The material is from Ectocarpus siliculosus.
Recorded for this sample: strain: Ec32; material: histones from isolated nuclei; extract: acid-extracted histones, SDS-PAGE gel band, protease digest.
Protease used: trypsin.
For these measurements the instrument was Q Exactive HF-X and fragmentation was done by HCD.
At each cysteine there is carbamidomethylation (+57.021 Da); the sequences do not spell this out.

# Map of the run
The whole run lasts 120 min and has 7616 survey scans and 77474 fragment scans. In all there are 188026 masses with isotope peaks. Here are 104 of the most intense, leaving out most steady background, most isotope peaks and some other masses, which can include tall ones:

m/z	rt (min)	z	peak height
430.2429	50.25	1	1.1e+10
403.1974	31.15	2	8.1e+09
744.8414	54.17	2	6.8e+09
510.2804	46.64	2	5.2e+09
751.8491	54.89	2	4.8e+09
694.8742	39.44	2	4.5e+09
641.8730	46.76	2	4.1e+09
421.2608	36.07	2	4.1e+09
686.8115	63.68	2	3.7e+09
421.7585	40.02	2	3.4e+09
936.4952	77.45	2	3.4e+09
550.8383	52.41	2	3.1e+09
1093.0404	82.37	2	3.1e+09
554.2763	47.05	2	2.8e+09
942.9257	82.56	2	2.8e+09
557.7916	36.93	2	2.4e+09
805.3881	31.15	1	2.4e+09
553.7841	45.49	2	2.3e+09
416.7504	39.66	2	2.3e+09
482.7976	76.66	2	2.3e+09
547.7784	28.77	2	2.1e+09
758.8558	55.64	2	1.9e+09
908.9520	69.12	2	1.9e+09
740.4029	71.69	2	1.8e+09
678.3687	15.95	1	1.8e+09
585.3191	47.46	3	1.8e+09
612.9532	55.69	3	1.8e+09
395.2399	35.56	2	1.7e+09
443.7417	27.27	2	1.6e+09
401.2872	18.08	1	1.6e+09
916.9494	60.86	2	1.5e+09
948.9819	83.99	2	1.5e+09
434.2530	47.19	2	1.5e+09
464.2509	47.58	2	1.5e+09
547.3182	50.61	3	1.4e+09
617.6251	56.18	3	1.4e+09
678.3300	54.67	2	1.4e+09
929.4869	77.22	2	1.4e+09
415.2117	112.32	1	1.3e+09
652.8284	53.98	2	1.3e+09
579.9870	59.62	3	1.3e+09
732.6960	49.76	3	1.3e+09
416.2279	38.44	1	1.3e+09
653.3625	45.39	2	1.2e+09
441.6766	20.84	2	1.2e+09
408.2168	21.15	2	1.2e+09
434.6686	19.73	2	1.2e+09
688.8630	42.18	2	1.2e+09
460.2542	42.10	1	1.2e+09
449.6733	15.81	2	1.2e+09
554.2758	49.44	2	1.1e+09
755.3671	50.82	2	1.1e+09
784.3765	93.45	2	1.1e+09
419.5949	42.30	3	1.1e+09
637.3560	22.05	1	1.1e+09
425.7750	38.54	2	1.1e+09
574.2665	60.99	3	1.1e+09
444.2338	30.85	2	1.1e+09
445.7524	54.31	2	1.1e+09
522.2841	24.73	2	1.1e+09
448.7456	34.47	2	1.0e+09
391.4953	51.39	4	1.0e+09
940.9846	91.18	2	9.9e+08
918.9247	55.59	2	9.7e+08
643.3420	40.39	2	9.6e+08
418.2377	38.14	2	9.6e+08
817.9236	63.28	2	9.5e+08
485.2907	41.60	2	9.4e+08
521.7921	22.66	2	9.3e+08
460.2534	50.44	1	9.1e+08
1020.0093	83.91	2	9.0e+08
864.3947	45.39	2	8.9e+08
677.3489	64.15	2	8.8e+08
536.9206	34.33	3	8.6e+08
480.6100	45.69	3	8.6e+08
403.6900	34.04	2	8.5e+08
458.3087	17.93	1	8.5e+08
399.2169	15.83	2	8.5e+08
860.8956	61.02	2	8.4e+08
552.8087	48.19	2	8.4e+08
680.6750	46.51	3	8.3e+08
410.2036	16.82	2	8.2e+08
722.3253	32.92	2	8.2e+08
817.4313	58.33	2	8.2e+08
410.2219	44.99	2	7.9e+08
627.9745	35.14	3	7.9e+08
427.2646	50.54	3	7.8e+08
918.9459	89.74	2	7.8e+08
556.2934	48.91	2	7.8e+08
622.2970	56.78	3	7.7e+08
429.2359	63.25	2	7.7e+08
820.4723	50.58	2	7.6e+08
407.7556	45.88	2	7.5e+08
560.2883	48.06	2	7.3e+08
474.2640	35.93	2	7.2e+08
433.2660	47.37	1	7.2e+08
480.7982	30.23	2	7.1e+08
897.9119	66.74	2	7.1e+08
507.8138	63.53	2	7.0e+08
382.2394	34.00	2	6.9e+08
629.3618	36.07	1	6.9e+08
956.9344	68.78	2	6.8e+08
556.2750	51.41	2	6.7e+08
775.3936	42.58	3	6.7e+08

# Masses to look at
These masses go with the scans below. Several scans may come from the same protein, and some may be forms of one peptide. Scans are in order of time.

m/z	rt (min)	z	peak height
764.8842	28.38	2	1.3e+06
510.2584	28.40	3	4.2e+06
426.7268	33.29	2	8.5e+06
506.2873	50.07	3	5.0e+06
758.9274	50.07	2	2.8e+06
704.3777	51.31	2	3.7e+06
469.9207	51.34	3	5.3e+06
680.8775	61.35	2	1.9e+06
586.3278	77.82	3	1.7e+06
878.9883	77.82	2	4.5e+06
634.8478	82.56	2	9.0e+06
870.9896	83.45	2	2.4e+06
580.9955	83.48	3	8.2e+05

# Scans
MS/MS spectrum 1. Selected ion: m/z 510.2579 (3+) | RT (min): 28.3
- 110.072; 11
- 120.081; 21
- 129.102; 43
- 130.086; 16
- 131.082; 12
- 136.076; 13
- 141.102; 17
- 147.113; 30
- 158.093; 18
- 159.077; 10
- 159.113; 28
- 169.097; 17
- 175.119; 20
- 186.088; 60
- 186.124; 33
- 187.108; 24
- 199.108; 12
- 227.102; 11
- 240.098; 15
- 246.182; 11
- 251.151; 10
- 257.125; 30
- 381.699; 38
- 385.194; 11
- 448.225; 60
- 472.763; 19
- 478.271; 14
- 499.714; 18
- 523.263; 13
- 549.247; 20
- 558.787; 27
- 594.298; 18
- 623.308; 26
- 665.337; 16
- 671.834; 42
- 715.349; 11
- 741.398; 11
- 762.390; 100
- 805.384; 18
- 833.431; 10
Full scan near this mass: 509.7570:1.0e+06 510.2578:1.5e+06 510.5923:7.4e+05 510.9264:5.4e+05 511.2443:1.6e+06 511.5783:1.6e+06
Possible peptides:
  VSPEGN[Deamidated]GREEQVVK | 95%
Source protein: peptidylprolyl isomerase (Esi_0059_0047, D8LQ53)
Fragment ions: y(1)-H2O+ 129.102 | y(1)-NH3+ 130.086 | y(1)+ 147.113 | a(2)+ 159.113 | b(2)-H2O+ 169.097 | b(2)+ 187.108 | y(2)+ 246.182 | y(12)+++ 448.225 | y(8)++ 472.763 | y(10)++ 558.787 | y(11)++ 623.308 | y(12)++ 671.834 | y(13)++ 715.349

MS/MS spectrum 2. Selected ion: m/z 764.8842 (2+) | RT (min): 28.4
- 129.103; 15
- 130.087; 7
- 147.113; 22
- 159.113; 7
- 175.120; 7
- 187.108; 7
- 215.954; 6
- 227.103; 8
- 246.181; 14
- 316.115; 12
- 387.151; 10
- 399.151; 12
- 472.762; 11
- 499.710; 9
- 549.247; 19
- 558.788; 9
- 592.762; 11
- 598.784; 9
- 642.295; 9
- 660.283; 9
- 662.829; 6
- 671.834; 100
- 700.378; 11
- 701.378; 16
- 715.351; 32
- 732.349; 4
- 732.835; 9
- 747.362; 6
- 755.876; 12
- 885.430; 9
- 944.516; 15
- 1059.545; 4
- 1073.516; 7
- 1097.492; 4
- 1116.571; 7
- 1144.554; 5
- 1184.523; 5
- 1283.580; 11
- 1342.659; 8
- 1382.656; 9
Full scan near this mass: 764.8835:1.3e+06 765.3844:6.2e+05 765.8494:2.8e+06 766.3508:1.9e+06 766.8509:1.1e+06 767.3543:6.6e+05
The same neutral mass as scan 1, at another charge and at about the same time. Recurring here: that scan's b(2)+, y(1)+, y(2)+, y(8)++, y(10)++, y(12)++ and y(13)++.
Possible peptides:
  VSPEGN[Deamidated]GREEQVVK | 99%
Source protein: peptidylprolyl isomerase (Esi_0059_0047, D8LQ53)
Fragment ions: y(1)-H2O+ 129.103 | y(1)-NH3+ 130.087 | y(1)+ 147.113 | a(2)+ 159.113 | b(2)+ 187.108 | internal PE 227.103 | y(2)+ 246.181 | internal EEQ 387.151 | internal PEGN[Deamidated] 399.151 | y(8)++ 472.762 | y(10)++ 558.788 | b(11)++ 592.762 | b(12)++ 642.295 | y(12)-H2O++ 662.829 | y(12)++ 671.834 | y(13)++ 715.351 | parent-H2O++ 755.876 | y(8)+ 944.516 | y(9)+ 1059.545 | y(10)+ 1116.571 | b(11)+ 1184.523 | b(12)+ 1283.580 | y(12)+ 1342.659 | b(13)+ 1382.656

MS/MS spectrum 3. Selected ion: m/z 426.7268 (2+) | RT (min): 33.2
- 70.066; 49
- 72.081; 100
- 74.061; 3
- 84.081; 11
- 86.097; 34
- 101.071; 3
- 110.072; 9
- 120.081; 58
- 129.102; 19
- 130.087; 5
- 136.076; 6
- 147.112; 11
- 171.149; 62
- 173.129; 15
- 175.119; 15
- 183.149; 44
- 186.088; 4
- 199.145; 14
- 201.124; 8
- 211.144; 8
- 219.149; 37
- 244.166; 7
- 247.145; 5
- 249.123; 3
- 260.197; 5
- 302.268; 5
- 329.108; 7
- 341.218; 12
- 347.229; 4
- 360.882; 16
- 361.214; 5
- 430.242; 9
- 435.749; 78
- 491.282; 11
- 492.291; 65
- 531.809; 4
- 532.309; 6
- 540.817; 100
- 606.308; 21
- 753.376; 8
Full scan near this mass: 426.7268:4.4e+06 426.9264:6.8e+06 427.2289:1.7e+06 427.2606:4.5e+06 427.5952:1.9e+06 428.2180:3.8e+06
Possible peptides:
  VFDGSSIK | 99%
Source protein: peptidylprolyl isomerase (Esi_0059_0047, D8LQ53)
Fragment ions: immonium V 72.081 | immonium K-NH3 84.081 | immonium L/I 86.097 | immonium F 120.081 | y(1)-H2O+ 129.102 | y(1)-NH3+ 130.087 | y(1)+ 147.112 | a(2)+ 219.149 | b(2)+ 247.145 | y(2)+ 260.197 | y(3)+ 347.229 | y(5)+ 491.282 | y(6)+ 606.308 | y(7)+ 753.376

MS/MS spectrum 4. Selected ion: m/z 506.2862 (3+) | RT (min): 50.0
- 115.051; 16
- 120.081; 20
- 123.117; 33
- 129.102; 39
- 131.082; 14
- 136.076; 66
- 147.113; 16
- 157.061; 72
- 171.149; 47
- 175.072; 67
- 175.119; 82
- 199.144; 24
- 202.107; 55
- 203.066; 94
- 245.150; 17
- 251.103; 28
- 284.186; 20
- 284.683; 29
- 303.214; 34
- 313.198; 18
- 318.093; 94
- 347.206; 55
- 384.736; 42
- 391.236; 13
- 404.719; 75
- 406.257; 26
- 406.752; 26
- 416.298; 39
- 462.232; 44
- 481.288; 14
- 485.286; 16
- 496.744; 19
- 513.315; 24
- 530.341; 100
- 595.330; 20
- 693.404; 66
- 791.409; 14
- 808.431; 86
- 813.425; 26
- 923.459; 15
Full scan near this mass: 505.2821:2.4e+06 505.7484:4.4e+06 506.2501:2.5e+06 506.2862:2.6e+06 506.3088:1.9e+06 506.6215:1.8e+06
Possible peptides: no confident match

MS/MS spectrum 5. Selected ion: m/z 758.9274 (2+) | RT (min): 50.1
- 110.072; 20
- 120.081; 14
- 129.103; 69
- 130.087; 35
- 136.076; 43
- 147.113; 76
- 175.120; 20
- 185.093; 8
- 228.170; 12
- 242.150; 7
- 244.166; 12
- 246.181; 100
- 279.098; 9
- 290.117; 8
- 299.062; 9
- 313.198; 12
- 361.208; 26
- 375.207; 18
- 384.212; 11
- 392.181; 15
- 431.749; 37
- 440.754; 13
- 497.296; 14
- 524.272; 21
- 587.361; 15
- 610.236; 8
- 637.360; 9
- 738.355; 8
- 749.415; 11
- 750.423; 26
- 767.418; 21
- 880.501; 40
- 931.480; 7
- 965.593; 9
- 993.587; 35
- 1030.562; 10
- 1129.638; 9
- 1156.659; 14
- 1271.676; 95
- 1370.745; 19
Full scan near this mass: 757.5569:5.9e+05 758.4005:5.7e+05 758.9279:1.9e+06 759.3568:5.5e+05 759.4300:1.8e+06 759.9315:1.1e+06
Possible peptides:
  RGVPANATLLYDVK | 99%
Source protein: peptidylprolyl isomerase (Esi_0059_0047, D8LQ53)
Fragment ions: y(1)-H2O+ 129.103 | y(1)-NH3+ 130.087 | immonium Y 136.076 | y(1)+ 147.113 | y(2)-H2O+ 228.170 | y(2)+ 246.181 | internal YD 279.098 | b(3)+ 313.198 | y(3)+ 361.208 | b(8)-H2O++ 375.207 | b(8)++ 384.212 | internal LYD 392.181 | b(9)-H2O++ 431.749 | b(9)++ 440.754 | b(10)++ 497.296 | y(4)+ 524.272 | y(5)+ 637.360 | b(8)+ 767.418 | b(9)+ 880.501 | a(10)+ 965.593 | b(10)+ 993.587 | b(11)+ 1156.659 | b(12)+ 1271.676 | b(13)+ 1370.745

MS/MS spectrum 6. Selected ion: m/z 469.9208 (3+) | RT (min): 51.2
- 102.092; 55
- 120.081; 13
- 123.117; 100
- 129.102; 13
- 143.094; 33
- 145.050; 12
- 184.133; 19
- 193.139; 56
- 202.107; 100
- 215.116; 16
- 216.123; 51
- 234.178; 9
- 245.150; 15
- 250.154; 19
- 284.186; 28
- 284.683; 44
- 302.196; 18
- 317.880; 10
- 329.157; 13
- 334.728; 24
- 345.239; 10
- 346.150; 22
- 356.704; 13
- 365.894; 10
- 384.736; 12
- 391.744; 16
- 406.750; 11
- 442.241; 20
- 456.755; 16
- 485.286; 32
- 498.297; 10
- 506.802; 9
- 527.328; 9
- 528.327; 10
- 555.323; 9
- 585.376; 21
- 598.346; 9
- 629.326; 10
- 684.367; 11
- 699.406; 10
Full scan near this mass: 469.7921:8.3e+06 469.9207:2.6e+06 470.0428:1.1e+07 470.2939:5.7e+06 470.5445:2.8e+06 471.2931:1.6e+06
Possible peptides:
  RGDLLEIEYTAK | 90%
Source protein: peptidylprolyl isomerase (Esi_0059_0047, D8LQ53)
Fragment ions: y(1)-H2O+ 129.102 | b(3)+ 329.157 | b(4)+ 442.241 | a(5)+ 527.328 | b(5)+ 555.323 | b(6)+ 684.367

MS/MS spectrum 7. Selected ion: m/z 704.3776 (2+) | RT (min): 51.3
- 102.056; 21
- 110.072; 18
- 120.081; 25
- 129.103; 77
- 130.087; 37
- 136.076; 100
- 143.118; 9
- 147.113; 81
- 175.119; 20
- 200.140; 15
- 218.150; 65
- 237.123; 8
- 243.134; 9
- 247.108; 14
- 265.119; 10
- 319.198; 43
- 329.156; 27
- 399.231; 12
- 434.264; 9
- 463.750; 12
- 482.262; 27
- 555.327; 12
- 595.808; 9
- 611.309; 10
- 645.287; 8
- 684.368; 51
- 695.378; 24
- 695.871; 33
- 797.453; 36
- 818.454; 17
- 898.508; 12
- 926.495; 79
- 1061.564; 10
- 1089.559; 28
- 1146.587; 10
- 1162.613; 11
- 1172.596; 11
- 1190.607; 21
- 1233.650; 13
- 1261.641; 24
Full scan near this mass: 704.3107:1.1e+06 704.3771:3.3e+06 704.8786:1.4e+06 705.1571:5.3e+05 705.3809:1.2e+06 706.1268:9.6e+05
Same neutral mass as scan 6, in a different charge state and at about the same time. Recurring here: scan 6's b(3)+, b(5)+ and b(6)+.
Possible peptides:
  RGDLLEIEYTAK | 99%
Source protein: peptidylprolyl isomerase (Esi_0059_0047, D8LQ53)
Fragment ions: immonium E 102.056 | y(1)-H2O+ 129.103 | y(1)-NH3+ 130.087 | immonium Y 136.076 | y(1)+ 147.113 | y(2)-H2O+ 200.140 | y(2)+ 218.150 | internal YT-CO 237.123 | internal LE 243.134 | internal YT-H2O 247.108 | internal YT 265.119 | y(3)+ 319.198 | b(3)+ 329.156 | b(7)++ 399.231 | b(8)++ 463.750 | y(4)+ 482.262 | b(5)+ 555.327 | b(10)++ 595.808 | y(5)+ 611.309 | b(6)+ 684.368 | parent-H2O++ 695.378 | parent-NH3++ 695.871 | b(7)+ 797.453 | b(8)+ 926.495 | a(9)+ 1061.564 | b(9)+ 1089.559 | a(10)+ 1162.613 | b(10)-H2O+ 1172.596 | b(10)+ 1190.607 | a(11)+ 1233.650 | b(11)+ 1261.641

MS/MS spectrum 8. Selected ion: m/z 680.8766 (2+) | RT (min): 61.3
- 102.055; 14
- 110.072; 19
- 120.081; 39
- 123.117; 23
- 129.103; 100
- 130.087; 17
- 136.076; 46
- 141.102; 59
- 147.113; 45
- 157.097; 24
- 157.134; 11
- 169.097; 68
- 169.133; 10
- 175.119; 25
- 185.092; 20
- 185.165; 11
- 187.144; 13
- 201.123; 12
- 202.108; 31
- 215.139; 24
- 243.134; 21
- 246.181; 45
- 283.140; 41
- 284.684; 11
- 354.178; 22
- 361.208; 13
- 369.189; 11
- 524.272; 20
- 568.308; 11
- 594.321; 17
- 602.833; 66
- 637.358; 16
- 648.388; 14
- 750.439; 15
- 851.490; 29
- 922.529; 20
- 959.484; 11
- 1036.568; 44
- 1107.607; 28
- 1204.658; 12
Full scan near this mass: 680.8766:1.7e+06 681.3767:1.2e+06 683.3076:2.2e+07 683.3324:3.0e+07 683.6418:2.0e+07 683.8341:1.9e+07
Compared with scan 5, this peptide measures about 156.10 Da lighter. The peaks in common include scan 5's y(1)+, y(2)+, y(3)+, y(4)+ and y(5)+. Shifted by that mass: that scan's b(3)+ to 157.097 (b(2)+ here).
Possible peptides:
  GVPANATLLYDVK | 99%
Source protein: peptidylprolyl isomerase (Esi_0059_0047, D8LQ53)
Fragment ions: a(2)+ 129.103 | y(1)-NH3+ 130.087 | immonium Y 136.076 | internal PA-CO 141.102 | y(1)+ 147.113 | b(2)+ 157.097 | internal PA 169.097 | internal TL-CO 187.144 | internal TL 215.139 | y(2)+ 246.181 | internal PAN 283.140 | internal PANA 354.178 | y(3)+ 361.208 | y(4)+ 524.272 | internal PANATL 568.308 | y(11)-NH3++ 594.321 | y(11)++ 602.833 | y(5)+ 637.358 | y(6)+ 750.439 | y(7)+ 851.490 | y(8)+ 922.529 | y(9)+ 1036.568 | y(10)+ 1107.607 | y(11)+ 1204.658

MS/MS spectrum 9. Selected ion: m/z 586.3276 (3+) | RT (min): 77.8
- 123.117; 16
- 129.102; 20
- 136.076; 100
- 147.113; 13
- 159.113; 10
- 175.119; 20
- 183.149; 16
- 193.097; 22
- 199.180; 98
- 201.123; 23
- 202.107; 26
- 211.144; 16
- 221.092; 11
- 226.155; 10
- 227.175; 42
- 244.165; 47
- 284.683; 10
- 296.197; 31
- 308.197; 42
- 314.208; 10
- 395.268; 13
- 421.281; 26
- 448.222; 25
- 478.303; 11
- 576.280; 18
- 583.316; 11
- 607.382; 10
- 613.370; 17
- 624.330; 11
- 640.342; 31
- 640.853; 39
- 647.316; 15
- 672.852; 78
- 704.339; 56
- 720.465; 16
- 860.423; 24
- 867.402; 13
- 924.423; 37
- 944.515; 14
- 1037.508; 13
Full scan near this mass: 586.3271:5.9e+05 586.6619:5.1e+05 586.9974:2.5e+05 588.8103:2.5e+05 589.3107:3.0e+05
Possible peptides:
  LISVPPLLGYGAQGM[Oxidation]PK | 99%
Source protein: peptidylprolyl isomerase (Esi_0059_0047, D8LQ53)
Fragment ions: y(1)-H2O+ 129.102 | immonium Y 136.076 | y(1)+ 147.113 | internal PL-CO 183.149 | internal GY-CO 193.097 | a(2)+ 199.180 | internal IS 201.123 | internal PL 211.144 | internal GY 221.092 | y(2)-H2O+ 226.155 | b(2)+ 227.175 | y(2)+ 244.165 | b(3)-H2O+ 296.197 | internal PPL 308.197 | b(3)+ 314.208 | b(4)-H2O+ 395.268 | internal PPLL 421.281 | y(4)+ 448.222 | internal PPLLG 478.303 | y(5)+ 576.280 | y(6)-CH4SO+ 583.316 | b(6)+ 607.382 | y(12)++ 624.330 | y(7)-CH4SO+ 640.342 | y(13)-CH4SO++ 640.853 | y(6)+ 647.316 | y(13)++ 672.852 | y(7)+ 704.339 | b(7)+ 720.465 | y(9)-CH4SO+ 860.423 | y(8)+ 867.402 | y(9)+ 924.423 | y(10)+ 1037.508

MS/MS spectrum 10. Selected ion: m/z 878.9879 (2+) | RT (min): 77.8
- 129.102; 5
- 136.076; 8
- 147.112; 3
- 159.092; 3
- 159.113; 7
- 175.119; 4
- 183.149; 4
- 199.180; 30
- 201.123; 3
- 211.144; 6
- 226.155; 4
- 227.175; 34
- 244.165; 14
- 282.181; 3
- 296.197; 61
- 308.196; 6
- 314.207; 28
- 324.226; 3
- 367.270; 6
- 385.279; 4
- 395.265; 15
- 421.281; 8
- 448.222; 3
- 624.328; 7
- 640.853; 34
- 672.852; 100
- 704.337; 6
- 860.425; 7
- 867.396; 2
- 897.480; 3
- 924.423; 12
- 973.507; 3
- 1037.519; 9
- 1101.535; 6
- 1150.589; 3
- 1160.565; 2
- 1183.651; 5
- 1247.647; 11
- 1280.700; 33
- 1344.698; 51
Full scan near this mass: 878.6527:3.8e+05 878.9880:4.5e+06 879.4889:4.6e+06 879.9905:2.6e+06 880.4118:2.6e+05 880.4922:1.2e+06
The same neutral mass as scan 9, in a different charge state and at about the same time. The peaks in common include scan 9's y(1)+, y(2)+, y(4)+, y(7)+, y(8)+, y(9)+, y(12)++ and y(13)++.
Possible peptides:
  LISVPPLLGYGAQGM[Oxidation]PK | 99%
Source protein: peptidylprolyl isomerase (Esi_0059_0047, D8LQ53)
Fragment ions: y(1)-H2O+ 129.102 | immonium Y 136.076 | y(1)+ 147.112 | internal PL-CO 183.149 | a(2)+ 199.180 | internal IS 201.123 | internal PL 211.144 | y(2)-H2O+ 226.155 | b(2)+ 227.175 | y(2)+ 244.165 | b(3)-H2O+ 296.197 | internal PPL 308.196 | b(3)+ 314.207 | internal PLL 324.226 | b(4)-H2O+ 395.265 | internal PPLL 421.281 | y(4)+ 448.222 | y(12)++ 624.328 | y(13)-CH4SO++ 640.853 | y(13)++ 672.852 | y(7)+ 704.337 | y(9)-CH4SO+ 860.425 | y(8)+ 867.396 | y(9)+ 924.423 | y(10)-CH4SO+ 973.507 | y(11)+ 1150.589 | y(12)-CH4SO+ 1183.651 | y(12)+ 1247.647 | y(13)-CH4SO+ 1280.700 | y(13)+ 1344.698

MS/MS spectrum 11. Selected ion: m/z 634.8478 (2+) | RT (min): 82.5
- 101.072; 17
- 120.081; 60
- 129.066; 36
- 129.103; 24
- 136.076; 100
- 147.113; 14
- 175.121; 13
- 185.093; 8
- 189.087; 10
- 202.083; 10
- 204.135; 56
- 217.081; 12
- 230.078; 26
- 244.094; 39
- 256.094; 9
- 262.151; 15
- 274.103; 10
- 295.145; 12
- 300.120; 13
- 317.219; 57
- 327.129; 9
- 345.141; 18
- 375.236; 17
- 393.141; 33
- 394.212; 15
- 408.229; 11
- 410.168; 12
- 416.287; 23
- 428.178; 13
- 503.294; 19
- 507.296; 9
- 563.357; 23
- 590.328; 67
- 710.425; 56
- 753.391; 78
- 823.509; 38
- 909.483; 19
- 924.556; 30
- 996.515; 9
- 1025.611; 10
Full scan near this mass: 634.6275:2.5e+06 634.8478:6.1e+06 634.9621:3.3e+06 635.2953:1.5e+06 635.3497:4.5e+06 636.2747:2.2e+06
Possible peptides:
  AGDTTLFFVLGK | 99%
Source protein: peptidylprolyl isomerase (Esi_0059_0047, D8LQ53)
Fragment ions: a(2)+ 101.072 | immonium F 120.081 | b(2)+ 129.066 | y(1)-H2O+ 129.103 | y(1)+ 147.113 | internal DT-CO 189.087 | y(2)+ 204.135 | internal DT 217.081 | b(3)+ 244.094 | internal GDT-H2O 256.094 | internal GDT 274.103 | internal FF 295.145 | y(3)+ 317.219 | b(4)-H2O+ 327.129 | b(4)+ 345.141 | internal FFV 394.212 | internal LFF 408.229 | y(4)+ 416.287 | b(5)-H2O+ 428.178 | internal LFFV 507.296 | y(5)+ 563.357 | y(11)-H2O++ 590.328 | y(6)+ 710.425 | y(7)+ 823.509 | y(8)+ 924.556 | y(9)+ 1025.611

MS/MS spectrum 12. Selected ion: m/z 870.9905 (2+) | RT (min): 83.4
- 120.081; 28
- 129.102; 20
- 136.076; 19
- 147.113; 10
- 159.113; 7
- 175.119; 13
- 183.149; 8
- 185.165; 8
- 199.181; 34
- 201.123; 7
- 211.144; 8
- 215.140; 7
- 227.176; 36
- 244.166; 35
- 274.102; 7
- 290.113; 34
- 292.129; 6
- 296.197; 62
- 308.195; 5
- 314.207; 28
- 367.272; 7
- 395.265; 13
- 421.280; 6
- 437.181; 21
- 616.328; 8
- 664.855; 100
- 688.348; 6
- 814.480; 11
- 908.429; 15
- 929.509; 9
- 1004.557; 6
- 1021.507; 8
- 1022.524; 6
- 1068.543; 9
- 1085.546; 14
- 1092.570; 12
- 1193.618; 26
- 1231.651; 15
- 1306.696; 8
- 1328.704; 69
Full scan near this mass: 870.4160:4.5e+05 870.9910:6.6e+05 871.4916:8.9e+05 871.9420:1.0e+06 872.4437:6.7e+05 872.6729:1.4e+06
Relative to scan 9, the neutral mass is about 15.99 Da lighter. Recurring here: that scan's b(2)+, b(3)+, y(1)+ and y(2)+. Shifted by that mass, divided by the ion's charge: that scan's y(7)+ to 688.348, y(9)+ to 908.429, y(10)+ to 1021.507, y(12)++ to 616.328, y(13)++ to 664.855.
Possible peptides:
  LISVPPLLGYGAQGMPK | 99%
Source protein: peptidylprolyl isomerase (Esi_0059_0047, D8LQ53)
Fragment ions: y(1)-H2O+ 129.102 | immonium Y 136.076 | y(1)+ 147.113 | internal PL-CO 183.149 | a(2)+ 199.181 | internal IS 201.123 | internal PL 211.144 | b(2)+ 227.176 | y(2)+ 244.166 | internal YGA 292.129 | b(3)-H2O+ 296.197 | internal PPL 308.195 | b(3)+ 314.207 | b(4)-H2O+ 395.265 | internal PPLL 421.280 | y(12)++ 616.328 | y(13)++ 664.855 | y(7)+ 688.348 | y(9)+ 908.429 | y(10)+ 1021.507 | y(12)+ 1231.651 | y(13)+ 1328.704

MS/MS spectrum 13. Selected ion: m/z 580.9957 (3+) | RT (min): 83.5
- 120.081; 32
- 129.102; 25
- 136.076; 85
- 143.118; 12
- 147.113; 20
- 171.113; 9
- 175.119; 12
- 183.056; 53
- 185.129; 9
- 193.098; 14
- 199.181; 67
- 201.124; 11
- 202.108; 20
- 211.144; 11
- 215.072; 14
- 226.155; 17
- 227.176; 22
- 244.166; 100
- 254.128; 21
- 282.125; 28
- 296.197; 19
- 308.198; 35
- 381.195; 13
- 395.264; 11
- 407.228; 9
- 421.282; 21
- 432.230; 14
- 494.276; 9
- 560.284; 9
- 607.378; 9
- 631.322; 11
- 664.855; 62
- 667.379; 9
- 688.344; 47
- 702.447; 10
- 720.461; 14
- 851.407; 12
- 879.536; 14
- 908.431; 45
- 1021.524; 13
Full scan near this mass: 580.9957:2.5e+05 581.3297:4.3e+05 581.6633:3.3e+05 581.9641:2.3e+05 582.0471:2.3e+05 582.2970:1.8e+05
The same neutral mass as scan 12, in a different charge state and at about the same time. The peaks in common include scan 12's b(2)+, y(1)+, y(2)+, y(7)+, y(9)+, y(10)+ and y(13)++.
Possible peptides:
  LISVPPLLGYGAQGMPK | 99%
Source protein: peptidylprolyl isomerase (Esi_0059_0047, D8LQ53)
Fragment ions: y(1)-H2O+ 129.102 | immonium Y 136.076 | internal LG-CO 143.118 | y(1)+ 147.113 | internal LG 171.113 | a(2)+ 199.181 | internal IS 201.124 | internal PL 211.144 | y(2)-H2O+ 226.155 | b(2)+ 227.176 | y(2)+ 244.166 | b(3)-H2O+ 296.197 | internal PPL 308.198 | b(4)-H2O+ 395.264 | internal PPLL 421.282 | y(4)+ 432.230 | y(5)+ 560.284 | b(6)+ 607.378 | y(6)+ 631.322 | y(13)++ 664.855 | y(7)+ 688.344 | b(7)-H2O+ 702.447 | b(7)+ 720.461 | y(8)+ 851.407 | y(9)+ 908.431 | y(10)+ 1021.524

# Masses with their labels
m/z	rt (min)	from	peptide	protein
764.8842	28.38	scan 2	VSPEGN[Deamidated]GREEQVVK	peptidylprolyl isomerase (D8LQ53)
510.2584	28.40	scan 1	VSPEGN[Deamidated]GREEQVVK	peptidylprolyl isomerase (D8LQ53)
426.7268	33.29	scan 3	VFDGSSIK	peptidylprolyl isomerase (D8LQ53)
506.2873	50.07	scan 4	not assigned	-
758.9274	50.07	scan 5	RGVPANATLLYDVK	peptidylprolyl isomerase (D8LQ53)
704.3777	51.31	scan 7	RGDLLEIEYTAK	peptidylprolyl isomerase (D8LQ53)
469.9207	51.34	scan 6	RGDLLEIEYTAK	peptidylprolyl isomerase (D8LQ53)
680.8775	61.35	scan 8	GVPANATLLYDVK	peptidylprolyl isomerase (D8LQ53)
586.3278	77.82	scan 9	LISVPPLLGYGAQGM[Oxidation]PK	peptidylprolyl isomerase (D8LQ53)
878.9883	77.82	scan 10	LISVPPLLGYGAQGM[Oxidation]PK	peptidylprolyl isomerase (D8LQ53)
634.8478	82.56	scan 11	AGDTTLFFVLGK	peptidylprolyl isomerase (D8LQ53)
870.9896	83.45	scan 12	LISVPPLLGYGAQGMPK	peptidylprolyl isomerase (D8LQ53)
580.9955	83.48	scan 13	LISVPPLLGYGAQGMPK	peptidylprolyl isomerase (D8LQ53)

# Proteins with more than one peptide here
- Scans 1, 2, 3, 5, 6, 7, 8, 9, 10, 11, 12 and 13: 7 peptides of peptidylprolyl isomerase (Esi_0059_0047, D8LQ53). These scans cover residues 211-224, 243-254, 260-267, 277-288 and 312-342 of its 354 residues.